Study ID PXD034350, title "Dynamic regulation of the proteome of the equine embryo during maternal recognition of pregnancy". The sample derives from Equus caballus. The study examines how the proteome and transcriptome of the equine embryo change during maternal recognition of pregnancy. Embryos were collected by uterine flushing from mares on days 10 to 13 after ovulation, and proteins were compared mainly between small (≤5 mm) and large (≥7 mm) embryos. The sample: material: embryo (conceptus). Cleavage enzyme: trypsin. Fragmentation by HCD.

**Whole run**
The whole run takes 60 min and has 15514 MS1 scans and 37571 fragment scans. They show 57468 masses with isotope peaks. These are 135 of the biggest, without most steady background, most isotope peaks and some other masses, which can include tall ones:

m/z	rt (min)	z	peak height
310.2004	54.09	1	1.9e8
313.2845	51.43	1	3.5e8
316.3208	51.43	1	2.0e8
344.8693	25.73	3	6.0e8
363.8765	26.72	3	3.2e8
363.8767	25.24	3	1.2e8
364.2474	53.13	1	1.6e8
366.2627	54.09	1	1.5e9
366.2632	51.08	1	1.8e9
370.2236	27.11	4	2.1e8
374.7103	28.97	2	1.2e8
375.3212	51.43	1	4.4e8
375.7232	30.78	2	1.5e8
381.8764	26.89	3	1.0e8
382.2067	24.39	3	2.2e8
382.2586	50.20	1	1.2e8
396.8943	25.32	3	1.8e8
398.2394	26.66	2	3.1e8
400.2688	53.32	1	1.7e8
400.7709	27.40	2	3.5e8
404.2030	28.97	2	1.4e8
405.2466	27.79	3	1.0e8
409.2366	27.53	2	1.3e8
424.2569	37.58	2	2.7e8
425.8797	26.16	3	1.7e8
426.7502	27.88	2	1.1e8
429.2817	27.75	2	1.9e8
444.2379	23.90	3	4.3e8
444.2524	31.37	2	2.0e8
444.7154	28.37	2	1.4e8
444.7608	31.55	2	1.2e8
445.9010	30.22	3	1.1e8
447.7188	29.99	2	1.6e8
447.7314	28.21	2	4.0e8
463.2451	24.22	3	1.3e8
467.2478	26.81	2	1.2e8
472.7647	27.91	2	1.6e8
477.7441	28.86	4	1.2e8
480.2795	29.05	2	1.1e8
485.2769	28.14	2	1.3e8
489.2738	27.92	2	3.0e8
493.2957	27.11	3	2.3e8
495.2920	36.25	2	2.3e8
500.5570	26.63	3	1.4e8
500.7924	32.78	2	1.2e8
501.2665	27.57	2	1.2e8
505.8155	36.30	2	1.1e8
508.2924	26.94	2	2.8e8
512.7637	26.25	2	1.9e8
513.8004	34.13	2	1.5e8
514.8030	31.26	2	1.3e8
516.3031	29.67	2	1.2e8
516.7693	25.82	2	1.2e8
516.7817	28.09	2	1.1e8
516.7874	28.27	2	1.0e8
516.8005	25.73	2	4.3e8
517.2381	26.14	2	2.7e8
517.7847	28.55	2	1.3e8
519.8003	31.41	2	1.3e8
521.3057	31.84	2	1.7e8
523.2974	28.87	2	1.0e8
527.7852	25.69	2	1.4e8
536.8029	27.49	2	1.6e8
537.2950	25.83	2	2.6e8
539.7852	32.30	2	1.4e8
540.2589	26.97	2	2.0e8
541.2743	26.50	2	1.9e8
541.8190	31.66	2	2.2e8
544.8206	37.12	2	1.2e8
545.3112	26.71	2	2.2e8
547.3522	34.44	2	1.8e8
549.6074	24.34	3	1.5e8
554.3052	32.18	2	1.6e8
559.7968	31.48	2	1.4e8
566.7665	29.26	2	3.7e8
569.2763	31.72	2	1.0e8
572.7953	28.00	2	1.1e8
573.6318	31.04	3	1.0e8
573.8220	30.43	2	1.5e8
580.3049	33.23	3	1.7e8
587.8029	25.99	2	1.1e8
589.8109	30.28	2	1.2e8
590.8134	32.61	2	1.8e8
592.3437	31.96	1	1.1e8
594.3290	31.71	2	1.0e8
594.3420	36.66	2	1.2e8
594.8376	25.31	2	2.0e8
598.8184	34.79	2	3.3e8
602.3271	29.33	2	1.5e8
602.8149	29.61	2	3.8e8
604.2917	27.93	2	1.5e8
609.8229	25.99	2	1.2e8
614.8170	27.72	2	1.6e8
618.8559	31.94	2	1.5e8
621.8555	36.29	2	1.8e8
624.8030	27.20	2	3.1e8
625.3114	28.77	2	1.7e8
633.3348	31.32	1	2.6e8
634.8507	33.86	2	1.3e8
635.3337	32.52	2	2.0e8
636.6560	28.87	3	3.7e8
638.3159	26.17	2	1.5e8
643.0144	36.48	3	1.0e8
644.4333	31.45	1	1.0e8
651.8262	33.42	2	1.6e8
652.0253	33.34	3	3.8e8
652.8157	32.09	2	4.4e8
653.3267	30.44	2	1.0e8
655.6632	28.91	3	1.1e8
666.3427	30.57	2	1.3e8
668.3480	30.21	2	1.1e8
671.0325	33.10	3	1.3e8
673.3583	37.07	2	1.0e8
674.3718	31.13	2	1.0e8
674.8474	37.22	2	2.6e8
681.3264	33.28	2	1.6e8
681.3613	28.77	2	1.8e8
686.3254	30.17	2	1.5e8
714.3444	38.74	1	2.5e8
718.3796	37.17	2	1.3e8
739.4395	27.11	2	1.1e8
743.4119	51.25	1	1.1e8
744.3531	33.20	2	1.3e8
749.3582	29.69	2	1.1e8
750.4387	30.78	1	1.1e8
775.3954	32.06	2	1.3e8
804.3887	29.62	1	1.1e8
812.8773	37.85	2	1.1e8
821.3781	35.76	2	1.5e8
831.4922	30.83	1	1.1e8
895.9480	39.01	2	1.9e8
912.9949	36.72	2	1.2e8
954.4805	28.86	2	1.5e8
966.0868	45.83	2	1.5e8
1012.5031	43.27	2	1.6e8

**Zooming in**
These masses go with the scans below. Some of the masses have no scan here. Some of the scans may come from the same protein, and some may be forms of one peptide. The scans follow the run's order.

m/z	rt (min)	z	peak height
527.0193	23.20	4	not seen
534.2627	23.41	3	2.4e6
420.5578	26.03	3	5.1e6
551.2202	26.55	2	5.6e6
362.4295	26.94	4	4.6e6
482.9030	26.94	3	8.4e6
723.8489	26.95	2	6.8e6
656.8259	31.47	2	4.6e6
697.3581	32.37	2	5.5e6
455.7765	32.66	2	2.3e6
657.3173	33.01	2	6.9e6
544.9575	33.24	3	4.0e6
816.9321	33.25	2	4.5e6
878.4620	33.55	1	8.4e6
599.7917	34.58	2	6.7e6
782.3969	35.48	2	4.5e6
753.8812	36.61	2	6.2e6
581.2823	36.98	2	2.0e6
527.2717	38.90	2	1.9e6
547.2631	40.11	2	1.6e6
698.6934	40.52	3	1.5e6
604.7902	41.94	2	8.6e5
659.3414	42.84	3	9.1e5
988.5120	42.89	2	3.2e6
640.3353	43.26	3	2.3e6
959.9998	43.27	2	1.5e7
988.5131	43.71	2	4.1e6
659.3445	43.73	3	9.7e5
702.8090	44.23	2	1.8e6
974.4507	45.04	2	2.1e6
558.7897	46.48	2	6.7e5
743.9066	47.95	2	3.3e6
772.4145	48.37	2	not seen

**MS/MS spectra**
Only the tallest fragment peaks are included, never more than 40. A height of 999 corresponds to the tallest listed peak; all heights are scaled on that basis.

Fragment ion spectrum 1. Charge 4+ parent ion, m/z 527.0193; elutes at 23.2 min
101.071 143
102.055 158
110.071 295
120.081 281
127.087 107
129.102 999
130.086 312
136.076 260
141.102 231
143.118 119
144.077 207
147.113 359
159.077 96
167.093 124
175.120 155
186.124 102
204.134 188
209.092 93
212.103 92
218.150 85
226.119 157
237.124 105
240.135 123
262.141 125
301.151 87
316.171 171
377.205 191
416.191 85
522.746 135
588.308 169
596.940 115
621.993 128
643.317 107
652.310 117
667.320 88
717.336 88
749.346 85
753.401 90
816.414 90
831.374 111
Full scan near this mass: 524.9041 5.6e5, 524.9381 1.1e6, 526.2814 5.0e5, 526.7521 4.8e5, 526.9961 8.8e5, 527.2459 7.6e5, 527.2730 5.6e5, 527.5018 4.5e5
Likeliest peptide: TDKQPTEKPSHC[Carbamidomethyl]TIYVAK as its M+2 isotope, 60%
Protein: Leucine--tRNA ligase, cytoplasmic (LARS1, A0A9L0TVJ4), if the peptide is right
Peak annotations:
101.071 143 imm Q
102.055 158 imm E
110.071 295 imm H
120.081 281 unassigned
127.087 107 unassigned
129.102 999 y1-H2O
130.086 312 y1-NH3
136.076 260 imm Y
141.102 231 unassigned
143.118 119 unassigned
144.077 207 unassigned
147.113 359 y1
159.077 96 unassigned
167.093 124 unassigned
175.120 155 unassigned
186.124 102 unassigned
204.134 188 unassigned
209.092 93 unassigned
212.103 92 unassigned
218.150 85 y2
226.119 157 unassigned
237.124 105 b4²⁺
240.135 123 unassigned
262.141 125 unassigned
301.151 87 unassigned
316.171 171 unassigned
377.205 191 unassigned
416.191 85 unassigned
522.746 135 unassigned
588.308 169 y10²⁺
596.940 115 unassigned
621.993 128 unassigned
643.317 107 unassigned
652.310 117 unassigned
667.320 88 unassigned
717.336 88 unassigned
749.346 85 unassigned
753.401 90 unassigned
816.414 90 unassigned
831.374 111 unassigned

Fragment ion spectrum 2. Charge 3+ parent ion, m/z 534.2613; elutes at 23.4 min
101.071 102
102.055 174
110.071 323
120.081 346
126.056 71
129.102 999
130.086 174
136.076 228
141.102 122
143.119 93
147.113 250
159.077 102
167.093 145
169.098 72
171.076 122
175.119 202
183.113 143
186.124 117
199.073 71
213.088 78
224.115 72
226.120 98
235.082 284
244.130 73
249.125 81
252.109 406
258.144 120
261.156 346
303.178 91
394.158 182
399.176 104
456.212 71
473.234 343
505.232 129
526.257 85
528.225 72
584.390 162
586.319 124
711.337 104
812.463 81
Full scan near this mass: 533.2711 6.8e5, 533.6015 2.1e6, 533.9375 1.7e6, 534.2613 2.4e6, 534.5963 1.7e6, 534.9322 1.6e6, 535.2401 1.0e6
Likeliest peptide: NHFETNSGKLPDNK, 99%
Protein: Leucine--tRNA ligase, cytoplasmic (LARS1, A0A9L0TVJ4)
Peak annotations:
101.071 102 unassigned
102.055 174 imm E
110.071 323 imm H
120.081 346 imm F
126.056 71 unassigned
129.102 999 y1-H2O
130.086 174 y1-NH3
136.076 228 unassigned
141.102 122 unassigned
143.119 93 unassigned
147.113 250 y1
159.077 102 unassigned
167.093 145 unassigned
169.098 72 unassigned
171.076 122 unassigned
175.119 202 unassigned
183.113 143 unassigned
186.124 117 internal GK
199.073 71 unassigned
213.088 78 internal PD
224.115 72 a2
226.120 98 unassigned
235.082 284 b2-NH3
244.130 73 y2-NH3
249.125 81 unassigned
252.109 406 b2
258.144 120 unassigned
261.156 346 y2
303.178 91 unassigned
394.158 182 unassigned
399.176 104 b3
456.212 71 y4-NH3
473.234 343 y4
505.232 129 unassigned
526.257 85 unassigned
528.225 72 b4
584.390 162 unassigned
586.319 124 y5
711.337 104 unassigned
812.463 81 unassigned

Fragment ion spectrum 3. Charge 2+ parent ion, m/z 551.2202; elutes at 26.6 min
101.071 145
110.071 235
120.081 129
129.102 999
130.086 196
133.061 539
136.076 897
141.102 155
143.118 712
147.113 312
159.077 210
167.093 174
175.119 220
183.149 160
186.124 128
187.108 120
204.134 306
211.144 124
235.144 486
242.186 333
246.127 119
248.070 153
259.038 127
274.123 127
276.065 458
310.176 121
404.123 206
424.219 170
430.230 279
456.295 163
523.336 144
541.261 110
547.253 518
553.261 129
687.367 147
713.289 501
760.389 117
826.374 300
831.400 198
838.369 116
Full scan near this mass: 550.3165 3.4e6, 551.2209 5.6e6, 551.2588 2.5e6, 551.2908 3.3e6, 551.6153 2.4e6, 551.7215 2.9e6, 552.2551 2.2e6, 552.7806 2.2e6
Likeliest peptide: DC[Carbamidomethyl]IC[Carbamidomethyl]ENYK, 99%
Protein: Epithelial cell adhesion molecule (EPCAM, F6R6Z6)
Peak annotations:
101.071 145 unassigned
110.071 235 unassigned
120.081 129 unassigned
129.102 999 y1-H2O
130.086 196 y1-NH3
133.061 539 unassigned
136.076 897 imm Y
141.102 155 unassigned
143.118 712 unassigned
147.113 312 y1
159.077 210 unassigned
167.093 174 unassigned
175.119 220 unassigned
183.149 160 unassigned
186.124 128 unassigned
187.108 120 unassigned
204.134 306 unassigned
211.144 124 unassigned
235.144 486 unassigned
242.186 333 unassigned
246.127 119 unassigned
248.070 153 a2
259.038 127 unassigned
274.123 127 unassigned
276.065 458 b2
310.176 121 y2
404.123 206 internal C[Carbamidomethyl]EN
424.219 170 y3
430.230 279 unassigned
456.295 163 unassigned
523.336 144 unassigned
541.261 110 unassigned
547.253 518 unassigned
553.261 129 y4
687.367 147 unassigned
713.289 501 y5
760.389 117 unassigned
826.374 300 y6
831.400 198 unassigned
838.369 116 unassigned

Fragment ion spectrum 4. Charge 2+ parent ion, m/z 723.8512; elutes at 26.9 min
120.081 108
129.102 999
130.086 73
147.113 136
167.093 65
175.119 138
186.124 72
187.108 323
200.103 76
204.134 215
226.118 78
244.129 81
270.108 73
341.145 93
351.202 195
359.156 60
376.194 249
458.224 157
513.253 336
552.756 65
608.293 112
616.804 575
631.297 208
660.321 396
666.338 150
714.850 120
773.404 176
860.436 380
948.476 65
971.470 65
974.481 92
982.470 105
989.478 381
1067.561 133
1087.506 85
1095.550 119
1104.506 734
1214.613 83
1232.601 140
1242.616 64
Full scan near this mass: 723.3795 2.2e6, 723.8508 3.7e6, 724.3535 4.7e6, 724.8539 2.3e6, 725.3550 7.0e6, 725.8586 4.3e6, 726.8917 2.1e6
Likeliest peptide: DVKDESLFHSNR, 99%
Protein: Epithelial cell adhesion molecule (EPCAM, F6R6Z6)
Peak annotations:
120.081 108 imm F
129.102 999 unassigned
130.086 73 unassigned
147.113 136 unassigned
167.093 65 unassigned
175.119 138 y1
186.124 72 unassigned
187.108 323 a2
200.103 76 unassigned
204.134 215 unassigned
226.118 78 unassigned
244.129 81 internal KD
270.108 73 unassigned
341.145 93 unassigned
351.202 195 unassigned
359.156 60 unassigned
376.194 249 y3
458.224 157 b4
513.253 336 y4
552.756 65 y9²⁺
608.293 112 y10-NH3²⁺
616.804 575 y10²⁺
631.297 208 unassigned
660.321 396 y5
666.338 150 y11²⁺
714.850 120 prec-H2O²⁺
773.404 176 y6
860.436 380 y7
948.476 65 unassigned
971.470 65 y8-H2O
974.481 92 unassigned
982.470 105 unassigned
989.478 381 y8
1067.561 133 unassigned
1087.506 85 unassigned
1095.550 119 unassigned
1104.506 734 y9
1214.613 83 unassigned
1232.601 140 y10
1242.616 64 unassigned

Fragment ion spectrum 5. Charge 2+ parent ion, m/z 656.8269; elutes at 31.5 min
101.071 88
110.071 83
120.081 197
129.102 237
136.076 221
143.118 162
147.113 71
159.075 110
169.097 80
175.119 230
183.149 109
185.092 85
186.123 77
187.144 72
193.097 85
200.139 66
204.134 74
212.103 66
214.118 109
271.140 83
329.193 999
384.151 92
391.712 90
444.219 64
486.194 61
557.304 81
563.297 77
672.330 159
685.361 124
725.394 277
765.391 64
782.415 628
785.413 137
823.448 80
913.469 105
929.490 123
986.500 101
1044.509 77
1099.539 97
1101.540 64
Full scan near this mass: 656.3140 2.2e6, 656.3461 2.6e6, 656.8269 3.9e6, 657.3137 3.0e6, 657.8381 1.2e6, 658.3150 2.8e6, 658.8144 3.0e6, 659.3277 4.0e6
Likeliest peptide: VNGEQLDLDPGR, 99%
Protein: Epithelial cell adhesion molecule (EPCAM, F6R6Z6)
Peak annotations:
101.071 88 imm Q
110.071 83 unassigned
120.081 197 unassigned
129.102 237 unassigned
136.076 221 unassigned
143.118 162 unassigned
147.113 71 unassigned
159.075 110 unassigned
169.097 80 unassigned
175.119 230 y1
183.149 109 unassigned
185.092 85 unassigned
186.123 77 a2
187.144 72 unassigned
193.097 85 unassigned
200.139 66 unassigned
204.134 74 unassigned
212.103 66 unassigned
214.118 109 b2
271.140 83 b3
329.193 999 y3
384.151 92 unassigned
391.712 90 unassigned
444.219 64 y4
486.194 61 unassigned
557.304 81 y5
563.297 77 unassigned
672.330 159 y6
685.361 124 unassigned
725.394 277 unassigned
765.391 64 unassigned
782.415 628 unassigned
785.413 137 y7
823.448 80 unassigned
913.469 105 y8
929.490 123 unassigned
986.500 101 unassigned
1044.509 77 unassigned
1099.539 97 y10
1101.540 64 unassigned

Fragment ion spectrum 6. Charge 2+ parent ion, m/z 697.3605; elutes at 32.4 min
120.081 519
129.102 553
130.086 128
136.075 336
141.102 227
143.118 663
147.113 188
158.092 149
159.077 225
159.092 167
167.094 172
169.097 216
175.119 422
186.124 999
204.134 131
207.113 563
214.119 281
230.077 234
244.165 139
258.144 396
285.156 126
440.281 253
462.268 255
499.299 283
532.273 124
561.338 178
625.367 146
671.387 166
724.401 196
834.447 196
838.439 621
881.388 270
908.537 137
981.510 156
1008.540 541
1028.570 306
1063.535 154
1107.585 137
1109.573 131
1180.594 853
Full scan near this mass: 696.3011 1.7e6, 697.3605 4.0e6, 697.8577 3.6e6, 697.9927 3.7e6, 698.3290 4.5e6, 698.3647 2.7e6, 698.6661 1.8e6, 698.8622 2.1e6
Likeliest peptide: NVD[Carbamidomethyl]GINYVSVTR, 75%
Protein: Cathepsin Z (CTSZ, A0A9L0SA27), if the peptide is right
Peak annotations:
120.081 519 unassigned
129.102 553 unassigned
130.086 128 unassigned
136.075 336 imm Y
141.102 227 unassigned
143.118 663 unassigned
147.113 188 unassigned
158.092 149 y1-NH3
159.077 225 unassigned
159.092 167 unassigned
167.094 172 unassigned
169.097 216 unassigned
175.119 422 y1
186.124 999 a2
204.134 131 unassigned
207.113 563 unassigned
214.119 281 b2
230.077 234 internal D[Carbamidomethyl]G
244.165 139 unassigned
258.144 396 unassigned
285.156 126 internal GIN
440.281 253 unassigned
462.268 255 y4
499.299 283 unassigned
532.273 124 unassigned
561.338 178 y5
625.367 146 unassigned
671.387 166 unassigned
724.401 196 y6
834.447 196 unassigned
838.439 621 y7
881.388 270 unassigned
908.537 137 unassigned
981.510 156 unassigned
1008.540 541 y9
1028.570 306 unassigned
1063.535 154 unassigned
1107.585 137 unassigned
1109.573 131 unassigned
1180.594 853 y10

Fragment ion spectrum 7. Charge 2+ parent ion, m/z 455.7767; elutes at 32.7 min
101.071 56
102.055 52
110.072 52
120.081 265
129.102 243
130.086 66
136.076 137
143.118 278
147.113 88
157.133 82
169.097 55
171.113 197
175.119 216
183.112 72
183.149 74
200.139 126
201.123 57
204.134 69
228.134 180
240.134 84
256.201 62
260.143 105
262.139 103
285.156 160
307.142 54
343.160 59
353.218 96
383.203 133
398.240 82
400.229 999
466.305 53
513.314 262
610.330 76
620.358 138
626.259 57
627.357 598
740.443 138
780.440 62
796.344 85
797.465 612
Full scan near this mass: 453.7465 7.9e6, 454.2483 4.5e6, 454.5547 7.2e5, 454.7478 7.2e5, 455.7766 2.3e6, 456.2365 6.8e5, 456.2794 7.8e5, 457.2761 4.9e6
Likeliest peptide: IGLNLPAGR, 50%; LGLNLPAGR, 50%
Leucine and isoleucine cannot be told apart here.
Protein: Transcription factor AP-2-alpha (TFAP2A, A0A3Q2H3H0)
Peak annotations for the leading candidate:
101.071 56 unassigned
102.055 52 unassigned
110.072 52 unassigned
120.081 265 unassigned
129.102 243 unassigned
130.086 66 unassigned
136.076 137 unassigned
143.118 278 a2
147.113 88 unassigned
157.133 82 unassigned
169.097 55 internal PA
171.113 197 b2
175.119 216 y1
183.112 72 unassigned
183.149 74 unassigned
200.139 126 internal LN-CO
201.123 57 unassigned
204.134 69 unassigned
228.134 180 internal LN
240.134 84 unassigned
256.201 62 a3
260.143 105 unassigned
262.139 103 unassigned
285.156 160 internal GLN
307.142 54 unassigned
343.160 59 unassigned
353.218 96 unassigned
383.203 133 y4-NH3
398.240 82 b4
400.229 999 y4
466.305 53 unassigned
513.314 262 y5
610.330 76 y6-NH3
620.358 138 unassigned
626.259 57 unassigned
627.357 598 y6
740.443 138 y7
780.440 62 y8-NH3
796.344 85 unassigned
797.465 612 y8

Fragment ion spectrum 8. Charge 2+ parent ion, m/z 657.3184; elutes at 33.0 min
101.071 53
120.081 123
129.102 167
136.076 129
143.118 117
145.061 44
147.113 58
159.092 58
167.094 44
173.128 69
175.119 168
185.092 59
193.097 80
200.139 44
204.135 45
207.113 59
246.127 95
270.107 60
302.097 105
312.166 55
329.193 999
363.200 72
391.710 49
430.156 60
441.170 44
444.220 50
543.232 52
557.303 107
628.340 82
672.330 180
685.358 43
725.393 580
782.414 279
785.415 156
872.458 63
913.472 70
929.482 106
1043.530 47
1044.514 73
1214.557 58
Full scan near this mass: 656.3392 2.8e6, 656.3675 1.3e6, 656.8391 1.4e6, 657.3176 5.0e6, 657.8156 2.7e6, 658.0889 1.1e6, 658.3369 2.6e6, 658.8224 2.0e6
Against scan 5, this peptide measures about 0.98 Da heavier. The peaks in common include that scan's y1, y3, y4, y5, y6, y7 and y8.
Likeliest peptide: VN[Deamidated]GEQLDLDPGR, 98%
Protein: Epithelial cell adhesion molecule (EPCAM, F6R6Z6)
Peak annotations:
101.071 53 imm Q
120.081 123 unassigned
129.102 167 unassigned
136.076 129 unassigned
143.118 117 unassigned
145.061 44 unassigned
147.113 58 unassigned
159.092 58 unassigned
167.094 44 unassigned
173.128 69 unassigned
175.119 168 y1
185.092 59 unassigned
193.097 80 unassigned
200.139 44 unassigned
204.135 45 unassigned
207.113 59 unassigned
246.127 95 unassigned
270.107 60 internal DPG
302.097 105 internal N[Deamidated]GE
312.166 55 y3-NH3
329.193 999 y3
363.200 72 unassigned
391.710 49 unassigned
430.156 60 internal N[Deamidated]GEQ
441.170 44 unassigned
444.220 50 y4
543.232 52 unassigned
557.303 107 y5
628.340 82 unassigned
672.330 180 y6
685.358 43 unassigned
725.393 580 unassigned
782.414 279 unassigned
785.415 156 y7
872.458 63 unassigned
913.472 70 y8
929.482 106 unassigned
1043.530 47 unassigned
1044.514 73 unassigned
1214.557 58 y11

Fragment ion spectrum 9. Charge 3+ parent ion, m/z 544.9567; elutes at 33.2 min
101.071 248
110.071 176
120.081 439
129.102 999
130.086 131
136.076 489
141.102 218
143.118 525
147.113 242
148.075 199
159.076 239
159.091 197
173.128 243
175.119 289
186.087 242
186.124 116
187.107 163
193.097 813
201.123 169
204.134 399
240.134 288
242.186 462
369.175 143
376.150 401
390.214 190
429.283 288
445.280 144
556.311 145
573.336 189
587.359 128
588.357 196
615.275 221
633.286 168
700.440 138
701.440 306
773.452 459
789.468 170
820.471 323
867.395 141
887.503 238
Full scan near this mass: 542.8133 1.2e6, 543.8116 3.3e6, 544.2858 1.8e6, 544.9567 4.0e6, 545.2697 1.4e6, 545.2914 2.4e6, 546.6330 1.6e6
Likeliest peptide: EKPYDVQSLQNALK, 90%
Protein: Epithelial cell adhesion molecule (EPCAM, F6R6Z6)
Peak annotations:
101.071 248 imm Q
110.071 176 unassigned
120.081 439 unassigned
129.102 999 y1-H2O
130.086 131 y1-NH3
136.076 489 imm Y
141.102 218 unassigned
143.118 525 unassigned
147.113 242 y1
148.075 199 unassigned
159.076 239 unassigned
159.091 197 unassigned
173.128 243 unassigned
175.119 289 unassigned
186.087 242 unassigned
186.124 116 unassigned
187.107 163 unassigned
193.097 813 unassigned
201.123 169 unassigned
204.134 399 unassigned
240.134 288 b2-H2O
242.186 462 y2-H2O
369.175 143 unassigned
376.150 401 internal PYD
390.214 190 unassigned
429.283 288 unassigned
445.280 144 y4
556.311 145 y5-NH3
573.336 189 y5
587.359 128 unassigned
588.357 196 unassigned
615.275 221 b5-H2O
633.286 168 b5
700.440 138 unassigned
701.440 306 unassigned
773.452 459 y7
789.468 170 unassigned
820.471 323 unassigned
867.395 141 unassigned
887.503 238 unassigned

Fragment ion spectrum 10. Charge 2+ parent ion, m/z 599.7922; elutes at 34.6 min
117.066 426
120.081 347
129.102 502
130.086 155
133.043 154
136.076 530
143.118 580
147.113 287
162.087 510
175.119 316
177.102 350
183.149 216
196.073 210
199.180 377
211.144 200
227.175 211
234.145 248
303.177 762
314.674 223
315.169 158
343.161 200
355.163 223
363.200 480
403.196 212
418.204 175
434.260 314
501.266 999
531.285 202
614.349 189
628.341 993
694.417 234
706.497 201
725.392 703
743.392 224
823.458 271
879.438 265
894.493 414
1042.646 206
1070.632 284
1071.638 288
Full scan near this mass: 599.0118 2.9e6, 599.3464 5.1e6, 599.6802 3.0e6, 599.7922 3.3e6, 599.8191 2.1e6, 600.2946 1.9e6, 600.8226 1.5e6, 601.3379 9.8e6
Likeliest peptide: [Carbamidomethyl]-SC[Carbamidomethyl]AEFLSLSK, 80%
Protein: ATP synthase peripheral stalk subunit d (ATP5PD, A0A9L0TAI0), if the peptide is right
Peak annotations:
117.066 426 a1
120.081 347 imm F
129.102 502 y1-H2O
130.086 155 y1-NH3
133.043 154 imm C(cam)
136.076 530 unassigned
143.118 580 unassigned
147.113 287 y1
162.087 510 unassigned
175.119 316 unassigned
177.102 350 unassigned
183.149 216 unassigned
196.073 210 unassigned
199.180 377 unassigned
211.144 200 unassigned
227.175 211 unassigned
234.145 248 y2
303.177 762 unassigned
314.674 223 unassigned
315.169 158 unassigned
343.161 200 unassigned
355.163 223 unassigned
363.200 480 unassigned
403.196 212 unassigned
418.204 175 unassigned
434.260 314 y4
501.266 999 unassigned
531.285 202 unassigned
614.349 189 unassigned
628.341 993 unassigned
694.417 234 y6
706.497 201 unassigned
725.392 703 unassigned
743.392 224 unassigned
823.458 271 y7
879.438 265 unassigned
894.493 414 y8
1042.646 206 unassigned
1070.632 284 unassigned
1071.638 288 unassigned

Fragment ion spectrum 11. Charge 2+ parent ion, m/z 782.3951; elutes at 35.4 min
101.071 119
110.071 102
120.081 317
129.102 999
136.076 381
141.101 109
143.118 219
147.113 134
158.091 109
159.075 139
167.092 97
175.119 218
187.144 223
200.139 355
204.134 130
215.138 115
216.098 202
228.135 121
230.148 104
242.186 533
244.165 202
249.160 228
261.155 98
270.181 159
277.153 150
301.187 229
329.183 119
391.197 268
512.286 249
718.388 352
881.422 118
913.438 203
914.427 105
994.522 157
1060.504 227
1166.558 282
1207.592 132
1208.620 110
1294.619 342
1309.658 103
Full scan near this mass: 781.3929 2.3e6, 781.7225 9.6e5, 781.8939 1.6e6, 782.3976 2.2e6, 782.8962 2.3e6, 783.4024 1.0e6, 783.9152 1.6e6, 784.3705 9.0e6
Likeliest peptide: YLNIFGE[Carbamidomethyl]SQPNPK, 25%; YLNIFGESQPNPK[Carbamidomethyl], 5%
Too few site-determining ions to place the modification firmly.
Protein: Electrogenic aspartate/glutamate antiporter SLC25A13, mitochondrial (SLC25A13, A0A3Q2KTP4), if the peptide is right
Peak annotations for the leading candidate:
101.071 119 imm Q
110.071 102 unassigned
120.081 317 imm F
129.102 999 y1-H2O
136.076 381 imm Y
141.101 109 unassigned
143.118 219 unassigned
147.113 134 y1
158.091 109 unassigned
159.075 139 unassigned
167.092 97 unassigned
175.119 218 unassigned
187.144 223 unassigned
200.139 355 unassigned
204.134 130 unassigned
215.138 115 unassigned
216.098 202 unassigned
228.135 121 unassigned
230.148 104 unassigned
242.186 533 unassigned
244.165 202 y2
249.160 228 a2
261.155 98 unassigned
270.181 159 unassigned
277.153 150 b2
301.187 229 unassigned
329.183 119 unassigned
391.197 268 b3
512.286 249 unassigned
718.388 352 unassigned
881.422 118 unassigned
913.438 203 y8
914.427 105 unassigned
994.522 157 unassigned
1060.504 227 y9
1166.558 282 unassigned
1207.592 132 unassigned
1208.620 110 unassigned
1294.619 342 unassigned
1309.658 103 unassigned

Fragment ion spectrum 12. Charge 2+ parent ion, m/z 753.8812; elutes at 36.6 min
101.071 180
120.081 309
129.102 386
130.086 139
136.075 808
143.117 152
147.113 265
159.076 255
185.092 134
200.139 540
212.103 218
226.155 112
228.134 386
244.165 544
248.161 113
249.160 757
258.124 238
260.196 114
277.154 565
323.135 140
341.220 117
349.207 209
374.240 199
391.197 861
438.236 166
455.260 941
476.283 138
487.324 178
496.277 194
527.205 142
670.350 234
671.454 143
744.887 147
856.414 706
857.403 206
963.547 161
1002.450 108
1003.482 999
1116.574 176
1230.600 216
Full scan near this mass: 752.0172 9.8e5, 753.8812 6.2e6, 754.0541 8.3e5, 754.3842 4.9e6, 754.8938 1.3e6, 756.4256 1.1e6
Likeliest peptide: YLNIFGESQPNPK, 99%
Protein: Electrogenic aspartate/glutamate antiporter SLC25A13, mitochondrial (SLC25A13, A0A3Q2KTP4)
Peak annotations:
101.071 180 imm Q
120.081 309 imm F
129.102 386 y1-H2O
130.086 139 y1-NH3
136.075 808 imm Y
143.117 152 unassigned
147.113 265 y1
159.076 255 unassigned
185.092 134 unassigned
200.139 540 internal LN-CO
212.103 218 internal PN
226.155 112 y2-H2O
228.134 386 internal LN
244.165 544 y2
248.161 113 unassigned
249.160 757 a2
258.124 238 unassigned
260.196 114 unassigned
277.154 565 b2
323.135 140 unassigned
341.220 117 internal LNI
349.207 209 unassigned
374.240 199 unassigned
391.197 861 b3
438.236 166 y4-NH3
455.260 941 y4
476.283 138 unassigned
487.324 178 unassigned
496.277 194 unassigned
527.205 142 unassigned
670.350 234 y6
671.454 143 unassigned
744.887 147 unassigned
856.414 706 y8
857.403 206 unassigned
963.547 161 unassigned
1002.450 108 unassigned
1003.482 999 y9
1116.574 176 y10
1230.600 216 y11

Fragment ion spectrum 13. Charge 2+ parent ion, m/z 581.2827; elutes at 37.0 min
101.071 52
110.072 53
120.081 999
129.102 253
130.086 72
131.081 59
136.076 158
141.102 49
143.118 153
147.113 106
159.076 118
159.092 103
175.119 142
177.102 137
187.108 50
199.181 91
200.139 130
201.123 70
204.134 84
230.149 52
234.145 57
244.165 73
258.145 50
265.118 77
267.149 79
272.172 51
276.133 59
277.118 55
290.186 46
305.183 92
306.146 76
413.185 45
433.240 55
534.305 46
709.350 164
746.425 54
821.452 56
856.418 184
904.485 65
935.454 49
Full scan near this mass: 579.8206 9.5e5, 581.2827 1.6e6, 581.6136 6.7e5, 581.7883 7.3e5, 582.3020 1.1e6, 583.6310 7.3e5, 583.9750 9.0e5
Likeliest peptide: TGFFEFQASK, 99%
Protein: Leucine--tRNA ligase, cytoplasmic (LARS1, A0A9L0TVJ4)
Peak annotations:
101.071 52 imm Q
110.072 53 unassigned
120.081 999 imm F
129.102 253 y1-H2O
130.086 72 y1-NH3
131.081 59 a2
136.076 158 unassigned
141.102 49 unassigned
143.118 153 unassigned
147.113 106 y1
159.076 118 b2
159.092 103 unassigned
175.119 142 unassigned
177.102 137 unassigned
187.108 50 unassigned
199.181 91 unassigned
200.139 130 unassigned
201.123 70 unassigned
204.134 84 unassigned
230.149 52 unassigned
234.145 57 y2
244.165 73 unassigned
258.145 50 unassigned
265.118 77 unassigned
267.149 79 unassigned
272.172 51 unassigned
276.133 59 internal FQ
277.118 55 internal FE
290.186 46 unassigned
305.183 92 y3
306.146 76 b3
413.185 45 unassigned
433.240 55 y4
534.305 46 unassigned
709.350 164 y6
746.425 54 unassigned
821.452 56 unassigned
856.418 184 y7
904.485 65 unassigned
935.454 49 unassigned

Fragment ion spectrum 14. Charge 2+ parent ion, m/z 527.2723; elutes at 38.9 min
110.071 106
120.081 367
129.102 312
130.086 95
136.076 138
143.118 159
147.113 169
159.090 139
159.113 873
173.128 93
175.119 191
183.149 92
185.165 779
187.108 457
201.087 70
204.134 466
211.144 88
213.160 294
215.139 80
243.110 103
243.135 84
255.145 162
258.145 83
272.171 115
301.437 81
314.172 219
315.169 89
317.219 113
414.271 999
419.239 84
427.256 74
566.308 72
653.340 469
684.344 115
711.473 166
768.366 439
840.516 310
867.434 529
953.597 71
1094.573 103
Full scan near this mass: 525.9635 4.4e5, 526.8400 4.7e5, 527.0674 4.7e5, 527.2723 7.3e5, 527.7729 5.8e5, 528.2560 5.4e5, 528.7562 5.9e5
Likeliest peptide: SVVDSFFPR, 99%
Protein: StAR related lipid transfer domain containing 5 (STARD5, A0A3Q2KSJ2)
Peak annotations:
110.071 106 unassigned
120.081 367 imm F
129.102 312 unassigned
130.086 95 unassigned
136.076 138 unassigned
143.118 159 unassigned
147.113 169 unassigned
159.090 139 unassigned
159.113 873 a2
173.128 93 unassigned
175.119 191 y1
183.149 92 unassigned
185.165 779 unassigned
187.108 457 b2
201.087 70 unassigned
204.134 466 unassigned
211.144 88 unassigned
213.160 294 unassigned
215.139 80 unassigned
243.110 103 unassigned
243.135 84 unassigned
255.145 162 y2-NH3
258.145 83 unassigned
272.171 115 y2
301.437 81 unassigned
314.172 219 internal VVD
315.169 89 unassigned
317.219 113 unassigned
414.271 999 unassigned
419.239 84 y3
427.256 74 unassigned
566.308 72 y4
653.340 469 y5
684.344 115 unassigned
711.473 166 unassigned
768.366 439 y6
840.516 310 unassigned
867.434 529 y7
953.597 71 unassigned
1094.573 103 unassigned

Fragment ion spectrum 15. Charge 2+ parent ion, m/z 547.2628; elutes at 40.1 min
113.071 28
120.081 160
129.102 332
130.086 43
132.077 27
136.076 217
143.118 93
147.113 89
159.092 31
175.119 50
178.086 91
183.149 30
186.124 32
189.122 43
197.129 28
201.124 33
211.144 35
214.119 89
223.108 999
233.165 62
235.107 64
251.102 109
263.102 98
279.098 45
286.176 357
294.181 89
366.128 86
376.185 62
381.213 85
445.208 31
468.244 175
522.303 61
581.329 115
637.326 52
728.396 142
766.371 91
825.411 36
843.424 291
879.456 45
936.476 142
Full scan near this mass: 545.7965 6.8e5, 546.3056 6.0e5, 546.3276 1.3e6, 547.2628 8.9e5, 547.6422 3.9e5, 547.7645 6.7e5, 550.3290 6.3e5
Likeliest peptide: SYDFLSSFK, 99%
Protein: Serpin B6 (SERPINB6, A0A9L0SEM8)
Peak annotations:
113.071 28 unassigned
120.081 160 imm F
129.102 332 y1-H2O
130.086 43 y1-NH3
132.077 27 unassigned
136.076 217 imm Y
143.118 93 unassigned
147.113 89 y1
159.092 31 unassigned
175.119 50 unassigned
178.086 91 unassigned
183.149 30 unassigned
186.124 32 unassigned
189.122 43 unassigned
197.129 28 unassigned
201.124 33 internal LS
211.144 35 unassigned
214.119 89 unassigned
223.108 999 a2
233.165 62 unassigned
235.107 64 internal SF
251.102 109 b2
263.102 98 internal DF
279.098 45 internal YD
286.176 357 unassigned
294.181 89 y2
366.128 86 b3
376.185 62 internal DFL
381.213 85 y3
445.208 31 unassigned
468.244 175 y4
522.303 61 unassigned
581.329 115 y5
637.326 52 unassigned
728.396 142 y6
766.371 91 unassigned
825.411 36 y7-H2O
843.424 291 y7
879.456 45 unassigned
936.476 142 unassigned

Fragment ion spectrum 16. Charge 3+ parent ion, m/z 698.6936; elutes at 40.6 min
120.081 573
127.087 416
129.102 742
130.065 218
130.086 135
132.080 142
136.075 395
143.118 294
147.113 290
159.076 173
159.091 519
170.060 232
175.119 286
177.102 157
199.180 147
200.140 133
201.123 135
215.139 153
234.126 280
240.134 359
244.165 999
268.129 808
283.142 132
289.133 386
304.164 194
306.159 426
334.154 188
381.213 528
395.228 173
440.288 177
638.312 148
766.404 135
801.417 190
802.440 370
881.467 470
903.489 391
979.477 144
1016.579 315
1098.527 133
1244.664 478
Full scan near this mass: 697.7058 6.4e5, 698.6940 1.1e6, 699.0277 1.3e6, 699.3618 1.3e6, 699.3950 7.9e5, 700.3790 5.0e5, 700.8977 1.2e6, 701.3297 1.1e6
Likeliest peptide: WFYIDFGGVKPAGSEPVPK, 90%
Protein: Electrogenic aspartate/glutamate antiporter SLC25A13, mitochondrial (SLC25A13, A0A3Q2KTP4)
Peak annotations:
120.081 573 imm F
127.087 416 unassigned
129.102 742 y1-H2O
130.065 218 unassigned
130.086 135 y1-NH3
132.080 142 unassigned
136.075 395 imm Y
143.118 294 unassigned
147.113 290 y1
159.076 173 unassigned
159.091 519 imm W
170.060 232 unassigned
175.119 286 unassigned
177.102 157 unassigned
199.180 147 unassigned
200.140 133 unassigned
201.123 135 unassigned
215.139 153 unassigned
234.126 280 unassigned
240.134 359 unassigned
244.165 999 y2
268.129 808 unassigned
283.142 132 unassigned
289.133 386 unassigned
304.164 194 unassigned
306.159 426 a2
334.154 188 b2
381.213 528 unassigned
395.228 173 unassigned
440.288 177 y4
638.312 148 unassigned
766.404 135 y8-H2O
801.417 190 unassigned
802.440 370 unassigned
881.467 470 y9
903.489 391 unassigned
979.477 144 unassigned
1016.579 315 unassigned
1098.527 133 unassigned
1244.664 478 unassigned

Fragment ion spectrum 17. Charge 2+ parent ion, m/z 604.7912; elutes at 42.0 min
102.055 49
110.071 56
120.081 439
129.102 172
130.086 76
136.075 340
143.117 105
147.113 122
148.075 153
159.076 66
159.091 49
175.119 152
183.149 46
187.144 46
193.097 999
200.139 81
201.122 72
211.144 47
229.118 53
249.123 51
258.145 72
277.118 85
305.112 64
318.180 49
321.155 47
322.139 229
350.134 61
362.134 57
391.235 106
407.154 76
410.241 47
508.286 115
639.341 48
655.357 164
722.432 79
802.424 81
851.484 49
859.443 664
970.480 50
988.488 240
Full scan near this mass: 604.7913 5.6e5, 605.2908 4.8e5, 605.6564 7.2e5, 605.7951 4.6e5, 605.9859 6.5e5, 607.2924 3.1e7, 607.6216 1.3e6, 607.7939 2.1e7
Likeliest peptide: [Carbamidomethyl]-YEGFFGLYR, 85%
Protein: Electrogenic aspartate/glutamate antiporter SLC25A13, mitochondrial (SLC25A13, A0A3Q2KTP4)
Peak annotations:
102.055 49 imm E
110.071 56 unassigned
120.081 439 imm F
129.102 172 unassigned
130.086 76 unassigned
136.075 340 imm Y
143.117 105 unassigned
147.113 122 unassigned
148.075 153 unassigned
159.076 66 unassigned
159.091 49 unassigned
175.119 152 y1
183.149 46 unassigned
187.144 46 unassigned
193.097 999 a1
200.139 81 unassigned
201.122 72 unassigned
211.144 47 unassigned
229.118 53 unassigned
249.123 51 unassigned
258.145 72 unassigned
277.118 85 unassigned
305.112 64 unassigned
318.180 49 internal FGL
321.155 47 y2-NH3
322.139 229 a2
350.134 61 b2
362.134 57 unassigned
391.235 106 unassigned
407.154 76 b3
410.241 47 unassigned
508.286 115 y4
639.341 48 unassigned
655.357 164 y5
722.432 79 unassigned
802.424 81 y6
851.484 49 unassigned
859.443 664 y7
970.480 50 y8-H2O
988.488 240 y8

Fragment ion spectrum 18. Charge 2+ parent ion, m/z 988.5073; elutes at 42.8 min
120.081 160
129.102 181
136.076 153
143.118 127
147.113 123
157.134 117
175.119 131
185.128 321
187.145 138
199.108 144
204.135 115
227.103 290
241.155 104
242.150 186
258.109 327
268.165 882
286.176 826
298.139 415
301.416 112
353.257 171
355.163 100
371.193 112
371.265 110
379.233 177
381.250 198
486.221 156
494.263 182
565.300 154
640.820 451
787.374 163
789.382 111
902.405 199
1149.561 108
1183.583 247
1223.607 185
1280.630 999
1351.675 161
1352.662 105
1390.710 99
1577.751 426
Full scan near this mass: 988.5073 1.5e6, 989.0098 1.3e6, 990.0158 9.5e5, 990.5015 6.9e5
Likeliest peptide: unknown

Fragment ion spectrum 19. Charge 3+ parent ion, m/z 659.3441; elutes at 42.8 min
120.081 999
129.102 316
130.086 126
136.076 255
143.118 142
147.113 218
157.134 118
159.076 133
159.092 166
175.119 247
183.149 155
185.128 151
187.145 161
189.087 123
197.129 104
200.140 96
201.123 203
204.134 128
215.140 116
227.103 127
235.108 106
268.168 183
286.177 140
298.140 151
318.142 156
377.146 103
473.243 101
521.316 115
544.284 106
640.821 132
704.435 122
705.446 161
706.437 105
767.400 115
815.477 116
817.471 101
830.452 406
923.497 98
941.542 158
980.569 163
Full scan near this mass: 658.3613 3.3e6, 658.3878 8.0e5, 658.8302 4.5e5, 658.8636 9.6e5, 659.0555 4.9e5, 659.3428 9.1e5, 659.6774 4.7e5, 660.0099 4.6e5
Likeliest peptide: LATLPEAPPAID[Carbamidomethyl]WAYYK, 35%
Protein: ATP synthase peripheral stalk subunit d (ATP5PD, A0A9L0TAI0), if the peptide is right
Peak annotations:
120.081 999 unassigned
129.102 316 y1-H2O
130.086 126 y1-NH3
136.076 255 imm Y
143.118 142 unassigned
147.113 218 y1
157.134 118 a2
159.076 133 unassigned
159.092 166 imm W
175.119 247 unassigned
183.149 155 unassigned
185.128 151 b2
187.145 161 unassigned
189.087 123 unassigned
197.129 104 unassigned
200.140 96 unassigned
201.123 203 unassigned
204.134 128 unassigned
215.140 116 unassigned
227.103 127 unassigned
235.108 106 unassigned
268.168 183 b3-H2O
286.177 140 b3
298.140 151 internal PEA
318.142 156 unassigned
377.146 103 unassigned
473.243 101 y3
521.316 115 unassigned
544.284 106 y4
640.821 132 y10²⁺
704.435 122 unassigned
705.446 161 unassigned
706.437 105 unassigned
767.400 115 unassigned
815.477 116 unassigned
817.471 101 unassigned
830.452 406 unassigned
923.497 98 unassigned
941.542 158 unassigned
980.569 163 unassigned

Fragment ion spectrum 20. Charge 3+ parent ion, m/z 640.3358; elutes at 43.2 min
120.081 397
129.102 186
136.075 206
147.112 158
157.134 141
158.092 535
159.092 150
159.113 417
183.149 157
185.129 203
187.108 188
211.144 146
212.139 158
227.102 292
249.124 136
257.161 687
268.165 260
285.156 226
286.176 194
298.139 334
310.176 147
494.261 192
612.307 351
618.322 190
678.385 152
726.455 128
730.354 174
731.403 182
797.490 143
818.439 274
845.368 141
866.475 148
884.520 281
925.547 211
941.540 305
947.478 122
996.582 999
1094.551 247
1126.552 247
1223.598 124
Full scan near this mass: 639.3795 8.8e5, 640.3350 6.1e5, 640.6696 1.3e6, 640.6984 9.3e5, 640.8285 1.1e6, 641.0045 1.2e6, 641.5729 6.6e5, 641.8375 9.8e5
Likeliest peptide: LATLPEAPPAIDWAYYK, 99%
Protein: ATP synthase peripheral stalk subunit d (ATP5PD, A0A9L0TAI0)
Peak annotations:
120.081 397 unassigned
129.102 186 y1-H2O
136.075 206 imm Y
147.112 158 y1
157.134 141 a2
158.092 535 unassigned
159.092 150 imm W
159.113 417 unassigned
183.149 157 unassigned
185.129 203 b2
187.108 188 unassigned
211.144 146 unassigned
212.139 158 unassigned
227.102 292 unassigned
249.124 136 unassigned
257.161 687 unassigned
268.165 260 b3-H2O
285.156 226 unassigned
286.176 194 b3
298.139 334 internal PEA
310.176 147 y2
494.261 192 internal PPAID
612.307 351 y10²⁺
618.322 190 unassigned
678.385 152 b7-H2O
726.455 128 unassigned
730.354 174 y5
731.403 182 unassigned
797.490 143 unassigned
818.439 274 unassigned
845.368 141 unassigned
866.475 148 unassigned
884.520 281 unassigned
925.547 211 unassigned
941.540 305 unassigned
947.478 122 unassigned
996.582 999 unassigned
1094.551 247 unassigned
1126.552 247 y9
1223.598 124 y10

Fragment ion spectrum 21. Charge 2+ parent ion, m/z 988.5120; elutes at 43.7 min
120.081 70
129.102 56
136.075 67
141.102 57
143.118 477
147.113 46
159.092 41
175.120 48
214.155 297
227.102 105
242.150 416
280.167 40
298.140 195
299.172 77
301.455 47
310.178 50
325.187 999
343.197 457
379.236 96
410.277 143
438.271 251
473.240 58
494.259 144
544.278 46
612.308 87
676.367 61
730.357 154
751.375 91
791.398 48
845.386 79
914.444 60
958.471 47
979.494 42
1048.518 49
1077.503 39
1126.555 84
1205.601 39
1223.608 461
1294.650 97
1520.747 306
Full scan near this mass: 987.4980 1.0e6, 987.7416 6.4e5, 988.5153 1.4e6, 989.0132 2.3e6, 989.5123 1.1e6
Relative to scan 20, this peptide measures about 57.02 Da heavier. Recurring here: that scan's y1, y2, y5, y9, y10 and y10²⁺. Shifted by that mass: that scan's b2 to 242.150, b3 to 343.197.
Likeliest peptide: [Carbamidomethyl]-LATLPEAPPAIDWAYYK, 75%
Protein: ATP synthase peripheral stalk subunit d (ATP5PD, A0A9L0TAI0), if the peptide is right
Peak annotations:
120.081 70 unassigned
129.102 56 y1-H2O
136.075 67 imm Y
141.102 57 unassigned
143.118 477 a1
147.113 46 y1
159.092 41 imm W
175.120 48 unassigned
214.155 297 a2
227.102 105 internal PE
242.150 416 b2
280.167 40 unassigned
298.140 195 internal PEA
299.172 77 unassigned
301.455 47 unassigned
310.178 50 y2
325.187 999 b3-H2O
343.197 457 b3
379.236 96 internal PPAI
410.277 143 unassigned
438.271 251 b4-H2O
473.240 58 y3
494.259 144 internal PPAID
544.278 46 y4
612.308 87 y10²⁺
676.367 61 unassigned
730.357 154 y5
751.375 91 unassigned
791.398 48 unassigned
845.386 79 y6
914.444 60 unassigned
958.471 47 y7
979.494 42 unassigned
1048.518 49 unassigned
1077.503 39 unassigned
1126.555 84 y9
1205.601 39 y10-H2O
1223.608 461 y10
1294.650 97 y11
1520.747 306 y13

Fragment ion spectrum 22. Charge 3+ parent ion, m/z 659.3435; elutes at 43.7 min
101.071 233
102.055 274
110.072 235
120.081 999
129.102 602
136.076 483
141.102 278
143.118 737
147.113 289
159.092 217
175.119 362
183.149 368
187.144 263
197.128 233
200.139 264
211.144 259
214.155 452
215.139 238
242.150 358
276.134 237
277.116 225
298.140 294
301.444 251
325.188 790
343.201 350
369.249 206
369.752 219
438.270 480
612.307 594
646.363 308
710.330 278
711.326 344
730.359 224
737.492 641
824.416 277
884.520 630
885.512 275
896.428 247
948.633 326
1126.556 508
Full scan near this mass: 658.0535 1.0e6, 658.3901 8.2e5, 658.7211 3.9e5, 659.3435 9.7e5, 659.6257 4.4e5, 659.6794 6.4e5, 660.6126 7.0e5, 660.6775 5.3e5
Likeliest peptide: [Carbamidomethyl]-LATLPEAPPAIDWAYYK, 40%
Protein: ATP synthase peripheral stalk subunit d (ATP5PD, A0A9L0TAI0), if the peptide is right
Peak annotations:
101.071 233 unassigned
102.055 274 imm E
110.072 235 unassigned
120.081 999 unassigned
129.102 602 y1-H2O
136.076 483 imm Y
141.102 278 unassigned
143.118 737 a1
147.113 289 y1
159.092 217 imm W
175.119 362 unassigned
183.149 368 unassigned
187.144 263 unassigned
197.128 233 unassigned
200.139 264 unassigned
211.144 259 unassigned
214.155 452 a2
215.139 238 unassigned
242.150 358 b2
276.134 237 unassigned
277.116 225 unassigned
298.140 294 internal PEA
301.444 251 unassigned
325.188 790 b3-H2O
343.201 350 b3
369.249 206 unassigned
369.752 219 unassigned
438.270 480 b4-H2O
612.307 594 y10²⁺
646.363 308 unassigned
710.330 278 unassigned
711.326 344 unassigned
730.359 224 y5
737.492 641 unassigned
824.416 277 unassigned
884.520 630 unassigned
885.512 275 unassigned
896.428 247 unassigned
948.633 326 unassigned
1126.556 508 y9

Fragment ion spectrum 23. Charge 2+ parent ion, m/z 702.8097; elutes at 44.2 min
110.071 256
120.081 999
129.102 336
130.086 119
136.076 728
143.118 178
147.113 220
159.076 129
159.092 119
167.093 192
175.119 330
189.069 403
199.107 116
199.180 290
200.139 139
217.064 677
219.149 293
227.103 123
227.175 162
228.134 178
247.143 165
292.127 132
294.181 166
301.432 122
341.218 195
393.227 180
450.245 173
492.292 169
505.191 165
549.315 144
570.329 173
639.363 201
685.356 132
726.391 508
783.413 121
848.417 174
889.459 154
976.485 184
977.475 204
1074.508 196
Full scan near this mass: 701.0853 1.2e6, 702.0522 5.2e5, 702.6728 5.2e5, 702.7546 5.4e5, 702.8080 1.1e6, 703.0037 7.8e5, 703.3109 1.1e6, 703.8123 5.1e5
Likeliest peptide: no reliable match

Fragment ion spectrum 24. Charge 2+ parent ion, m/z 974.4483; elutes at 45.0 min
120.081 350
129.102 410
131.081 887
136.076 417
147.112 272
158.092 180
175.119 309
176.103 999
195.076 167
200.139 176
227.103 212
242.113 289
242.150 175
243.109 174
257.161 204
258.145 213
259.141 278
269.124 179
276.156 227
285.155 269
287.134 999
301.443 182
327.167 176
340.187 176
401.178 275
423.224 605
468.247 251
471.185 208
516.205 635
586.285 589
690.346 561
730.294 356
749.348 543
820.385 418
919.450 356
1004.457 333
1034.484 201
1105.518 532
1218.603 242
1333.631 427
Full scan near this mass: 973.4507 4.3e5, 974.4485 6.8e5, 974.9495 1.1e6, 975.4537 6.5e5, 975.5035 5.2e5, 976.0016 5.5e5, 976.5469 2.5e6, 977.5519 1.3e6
Likeliest peptide: [Carbamidomethyl]-TQNDVDIADVAYYFEK, 75%
Protein: Epithelial cell adhesion molecule (EPCAM, F6R6Z6), if the peptide is right
Peak annotations:
120.081 350 imm F
129.102 410 y1-H2O
131.081 887 a1
136.076 417 imm Y
147.112 272 y1
158.092 180 unassigned
175.119 309 unassigned
176.103 999 unassigned
195.076 167 unassigned
200.139 176 unassigned
227.103 212 unassigned
242.113 289 unassigned
242.150 175 unassigned
243.109 174 internal QN
257.161 204 unassigned
258.145 213 y2-H2O
259.141 278 a2
269.124 179 b2-H2O
276.156 227 y2
285.155 269 unassigned
287.134 999 b2
301.443 182 unassigned
327.167 176 unassigned
340.187 176 unassigned
401.178 275 b3
423.224 605 y3
468.247 251 unassigned
471.185 208 unassigned
516.205 635 b4
586.285 589 y4
690.346 561 unassigned
730.294 356 b6
749.348 543 y5
820.385 418 y6
919.450 356 y7
1004.457 333 unassigned
1034.484 201 y8
1105.518 532 y9
1218.603 242 y10
1333.631 427 y11

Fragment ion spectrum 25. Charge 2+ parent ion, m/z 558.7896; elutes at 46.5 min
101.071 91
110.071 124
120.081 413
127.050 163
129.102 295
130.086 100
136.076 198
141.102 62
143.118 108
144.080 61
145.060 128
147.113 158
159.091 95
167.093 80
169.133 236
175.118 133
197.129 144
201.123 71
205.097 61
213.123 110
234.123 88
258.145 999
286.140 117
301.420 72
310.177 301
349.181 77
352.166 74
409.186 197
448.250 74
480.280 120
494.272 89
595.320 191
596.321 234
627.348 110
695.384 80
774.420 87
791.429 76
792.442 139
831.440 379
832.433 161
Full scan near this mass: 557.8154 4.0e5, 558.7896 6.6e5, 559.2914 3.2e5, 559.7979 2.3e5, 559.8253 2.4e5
Likeliest peptide: D[Carbamidomethyl]LGFFGIYK, 35%; [Carbamidomethyl]-DLGFFGIYK, 35%
Too few site-determining ions to place the modification firmly.
Protein: Electrogenic aspartate/glutamate antiporter SLC25A13, mitochondrial (SLC25A13, A0A3Q2KTP4), if the peptide is right
Peak annotations for the leading candidate:
101.071 91 unassigned
110.071 124 unassigned
120.081 413 imm F
127.050 163 unassigned
129.102 295 y1-H2O
130.086 100 y1-NH3
136.076 198 imm Y
141.102 62 unassigned
143.118 108 unassigned
144.080 61 unassigned
145.060 128 a1
147.113 158 y1
159.091 95 unassigned
167.093 80 unassigned
169.133 236 unassigned
175.118 133 unassigned
197.129 144 unassigned
201.123 71 unassigned
205.097 61 internal GF
213.123 110 unassigned
234.123 88 unassigned
258.145 999 a2
286.140 117 b2
301.420 72 unassigned
310.177 301 y2
349.181 77 unassigned
352.166 74 internal GFF
409.186 197 internal GFFG
448.250 74 unassigned
480.280 120 y4
494.272 89 unassigned
595.320 191 unassigned
596.321 234 unassigned
627.348 110 y5
695.384 80 unassigned
774.420 87 y6
791.429 76 unassigned
792.442 139 unassigned
831.440 379 y7
832.433 161 unassigned

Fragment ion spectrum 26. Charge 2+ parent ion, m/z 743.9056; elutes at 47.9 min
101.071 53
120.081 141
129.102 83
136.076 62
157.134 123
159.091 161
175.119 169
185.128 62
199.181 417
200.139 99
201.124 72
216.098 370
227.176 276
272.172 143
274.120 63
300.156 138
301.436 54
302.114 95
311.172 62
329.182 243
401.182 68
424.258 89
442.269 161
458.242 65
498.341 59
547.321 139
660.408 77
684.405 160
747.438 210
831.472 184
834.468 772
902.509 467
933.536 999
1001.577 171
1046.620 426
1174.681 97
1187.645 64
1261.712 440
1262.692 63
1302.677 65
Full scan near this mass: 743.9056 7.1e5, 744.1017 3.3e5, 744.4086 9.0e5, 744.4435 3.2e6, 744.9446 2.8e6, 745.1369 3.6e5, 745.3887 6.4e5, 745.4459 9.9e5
Likeliest peptide: AIDWVAFGEIIPR, 99%
Protein: ATP synthase peripheral stalk subunit d (ATP5PD, A0A9L0TAI0)
Peak annotations:
101.071 53 unassigned
120.081 141 imm F
129.102 83 unassigned
136.076 62 unassigned
157.134 123 a2
159.091 161 imm W
175.119 169 y1
185.128 62 b2
199.181 417 unassigned
200.139 99 unassigned
201.124 72 unassigned
216.098 370 unassigned
227.176 276 unassigned
272.172 143 y2
274.120 63 unassigned
300.156 138 b3
301.436 54 unassigned
302.114 95 unassigned
311.172 62 unassigned
329.182 243 unassigned
401.182 68 internal DWV
424.258 89 unassigned
442.269 161 unassigned
458.242 65 unassigned
498.341 59 y4
547.321 139 unassigned
660.408 77 unassigned
684.405 160 y6
747.438 210 unassigned
831.472 184 y7
834.468 772 unassigned
902.509 467 y8
933.536 999 unassigned
1001.577 171 y9
1046.620 426 unassigned
1174.681 97 unassigned
1187.645 64 unassigned
1261.712 440 unassigned
1262.692 63 unassigned
1302.677 65 y11
Probable co-eluting peptide: LISQIVSSITASLR, charge 2, m/z 744.44; its peaks: 227.176 = b2, 442.269 = b4, 547.321 = y5, 660.408 = y6, 747.438 = y7, 834.468 = y8, 933.536 = y9, 1046.620 = y10, 1174.681 = y11, 1261.712 = y12

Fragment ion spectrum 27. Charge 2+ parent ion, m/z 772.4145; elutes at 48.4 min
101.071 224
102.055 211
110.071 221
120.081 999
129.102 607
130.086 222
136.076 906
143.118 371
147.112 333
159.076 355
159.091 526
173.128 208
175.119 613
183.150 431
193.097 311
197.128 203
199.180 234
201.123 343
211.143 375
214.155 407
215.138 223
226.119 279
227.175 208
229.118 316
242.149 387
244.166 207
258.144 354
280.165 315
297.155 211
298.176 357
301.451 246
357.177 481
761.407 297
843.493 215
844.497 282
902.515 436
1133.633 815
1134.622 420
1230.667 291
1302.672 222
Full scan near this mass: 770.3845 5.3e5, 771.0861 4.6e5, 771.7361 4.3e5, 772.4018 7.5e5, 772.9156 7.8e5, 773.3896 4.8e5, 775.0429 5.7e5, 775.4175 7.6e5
Likeliest peptide: [Carbamidomethyl]-AIDWVAFGEIIPR, 25%; QLDALELSGVELEK, 15%
The evidence is split between these peptides.
Protein: ATP synthase peripheral stalk subunit d (ATP5PD, A0A9L0TAI0), if the peptide is right
Peak annotations for the leading candidate:
101.071 224 a1
102.055 211 imm E
110.071 221 unassigned
120.081 999 imm F
129.102 607 unassigned
130.086 222 unassigned
136.076 906 unassigned
143.118 371 unassigned
147.112 333 unassigned
159.076 355 unassigned
159.091 526 imm W
173.128 208 unassigned
175.119 613 y1
183.150 431 unassigned
193.097 311 unassigned
197.128 203 unassigned
199.180 234 unassigned
201.123 343 unassigned
211.143 375 unassigned
214.155 407 a2
215.138 223 unassigned
226.119 279 unassigned
227.175 208 unassigned
229.118 316 unassigned
242.149 387 b2
244.166 207 unassigned
258.144 354 unassigned
280.165 315 unassigned
297.155 211 unassigned
298.176 357 unassigned
301.451 246 unassigned
357.177 481 b3
761.407 297 unassigned
843.493 215 unassigned
844.497 282 unassigned
902.515 436 y8
1133.633 815 unassigned
1134.622 420 unassigned
1230.667 291 unassigned
1302.672 222 y11

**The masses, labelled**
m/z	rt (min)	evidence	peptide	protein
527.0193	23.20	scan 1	TDKQPTEKPSHC[Carbamidomethyl]TIYVAK as its M+2 isotope (uncertain)	LARS1, if the peptide is right
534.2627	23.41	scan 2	NHFETNSGKLPDNK	LARS1
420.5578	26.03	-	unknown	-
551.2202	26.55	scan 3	DC[Carbamidomethyl]IC[Carbamidomethyl]ENYK	EPCAM
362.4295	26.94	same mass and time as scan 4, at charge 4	DVKDESLFHSNR	EPCAM
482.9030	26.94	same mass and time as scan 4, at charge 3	DVKDESLFHSNR	EPCAM
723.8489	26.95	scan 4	DVKDESLFHSNR	EPCAM
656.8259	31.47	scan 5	VNGEQLDLDPGR	EPCAM
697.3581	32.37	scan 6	NVD[Carbamidomethyl]GINYVSVTR (uncertain)	CTSZ, if the peptide is right
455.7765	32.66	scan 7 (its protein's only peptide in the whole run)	IGLNLPAGR (I or L uncertain)	TFAP2A (rests on one peptide)
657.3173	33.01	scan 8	VN[Deamidated]GEQLDLDPGR	EPCAM
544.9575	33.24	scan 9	EKPYDVQSLQNALK	EPCAM
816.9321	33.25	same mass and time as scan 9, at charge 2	EKPYDVQSLQNALK	EPCAM
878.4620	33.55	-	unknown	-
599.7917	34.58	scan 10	[Carbamidomethyl]-SC[Carbamidomethyl]AEFLSLSK (uncertain)	ATP5PD, if the peptide is right
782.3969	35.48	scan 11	YLNIFGE[Carbamidomethyl]SQPNPK (only a guess)	SLC25A13, if the peptide is right
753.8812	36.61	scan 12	YLNIFGESQPNPK	SLC25A13
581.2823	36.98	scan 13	TGFFEFQASK	LARS1
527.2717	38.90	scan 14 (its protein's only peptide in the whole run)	SVVDSFFPR	STARD5 (rests on one peptide)
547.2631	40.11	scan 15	SYDFLSSFK	SERPINB6
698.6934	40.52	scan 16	WFYIDFGGVKPAGSEPVPK	SLC25A13
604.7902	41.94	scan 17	[Carbamidomethyl]-YEGFFGLYR	SLC25A13
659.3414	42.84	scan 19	LATLPEAPPAID[Carbamidomethyl]WAYYK (only a guess)	ATP5PD, if the peptide is right
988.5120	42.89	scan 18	unknown	-
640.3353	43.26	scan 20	LATLPEAPPAIDWAYYK	ATP5PD
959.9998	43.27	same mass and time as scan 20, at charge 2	LATLPEAPPAIDWAYYK	ATP5PD
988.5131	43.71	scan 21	[Carbamidomethyl]-LATLPEAPPAIDWAYYK (uncertain)	ATP5PD, if the peptide is right
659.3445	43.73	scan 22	[Carbamidomethyl]-LATLPEAPPAIDWAYYK (only a guess)	ATP5PD, if the peptide is right
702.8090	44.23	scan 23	unknown	-
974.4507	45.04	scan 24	[Carbamidomethyl]-TQNDVDIADVAYYFEK (uncertain)	EPCAM, if the peptide is right
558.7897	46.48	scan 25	D[Carbamidomethyl]LGFFGIYK (only a guess)	SLC25A13, if the peptide is right
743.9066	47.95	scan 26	AIDWVAFGEIIPR	ATP5PD
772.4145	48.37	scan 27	[Carbamidomethyl]-AIDWVAFGEIIPR (only a guess)	ATP5PD, if the peptide is right

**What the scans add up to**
- Scans 2 and 13: 2 peptides of Leucine--tRNA ligase, cytoplasmic (LARS1, A0A9L0TVJ4). These scans cover residues 839-848 and 973-986 of its 1192 residues. Scan 1 may belong here too.
- Scans 3, 4, 5, 8 and 9: 4 peptides of Epithelial cell adhesion molecule (EPCAM, F6R6Z6). These scans cover residues 23-30, 151-164, 216-227 and 232-243 of its 311 residues. Scan 24 may belong here too.
- Scans 12, 16 and 17: 3 peptides of Electrogenic aspartate/glutamate antiporter SLC25A13, mitochondrial (SLC25A13, A0A3Q2KTP4). These scans cover residues 44-56, 396-404 and 618-636 of its 687 residues. Scans 11 and 25 may belong here too.
- Scans 20 and 26: 2 peptides of ATP synthase peripheral stalk subunit d (ATP5PD, A0A9L0TAI0). These scans cover residues 48-60 and 80-96 of its 199 residues. Scans 10, 19, 21, 22 and 27 may belong here too.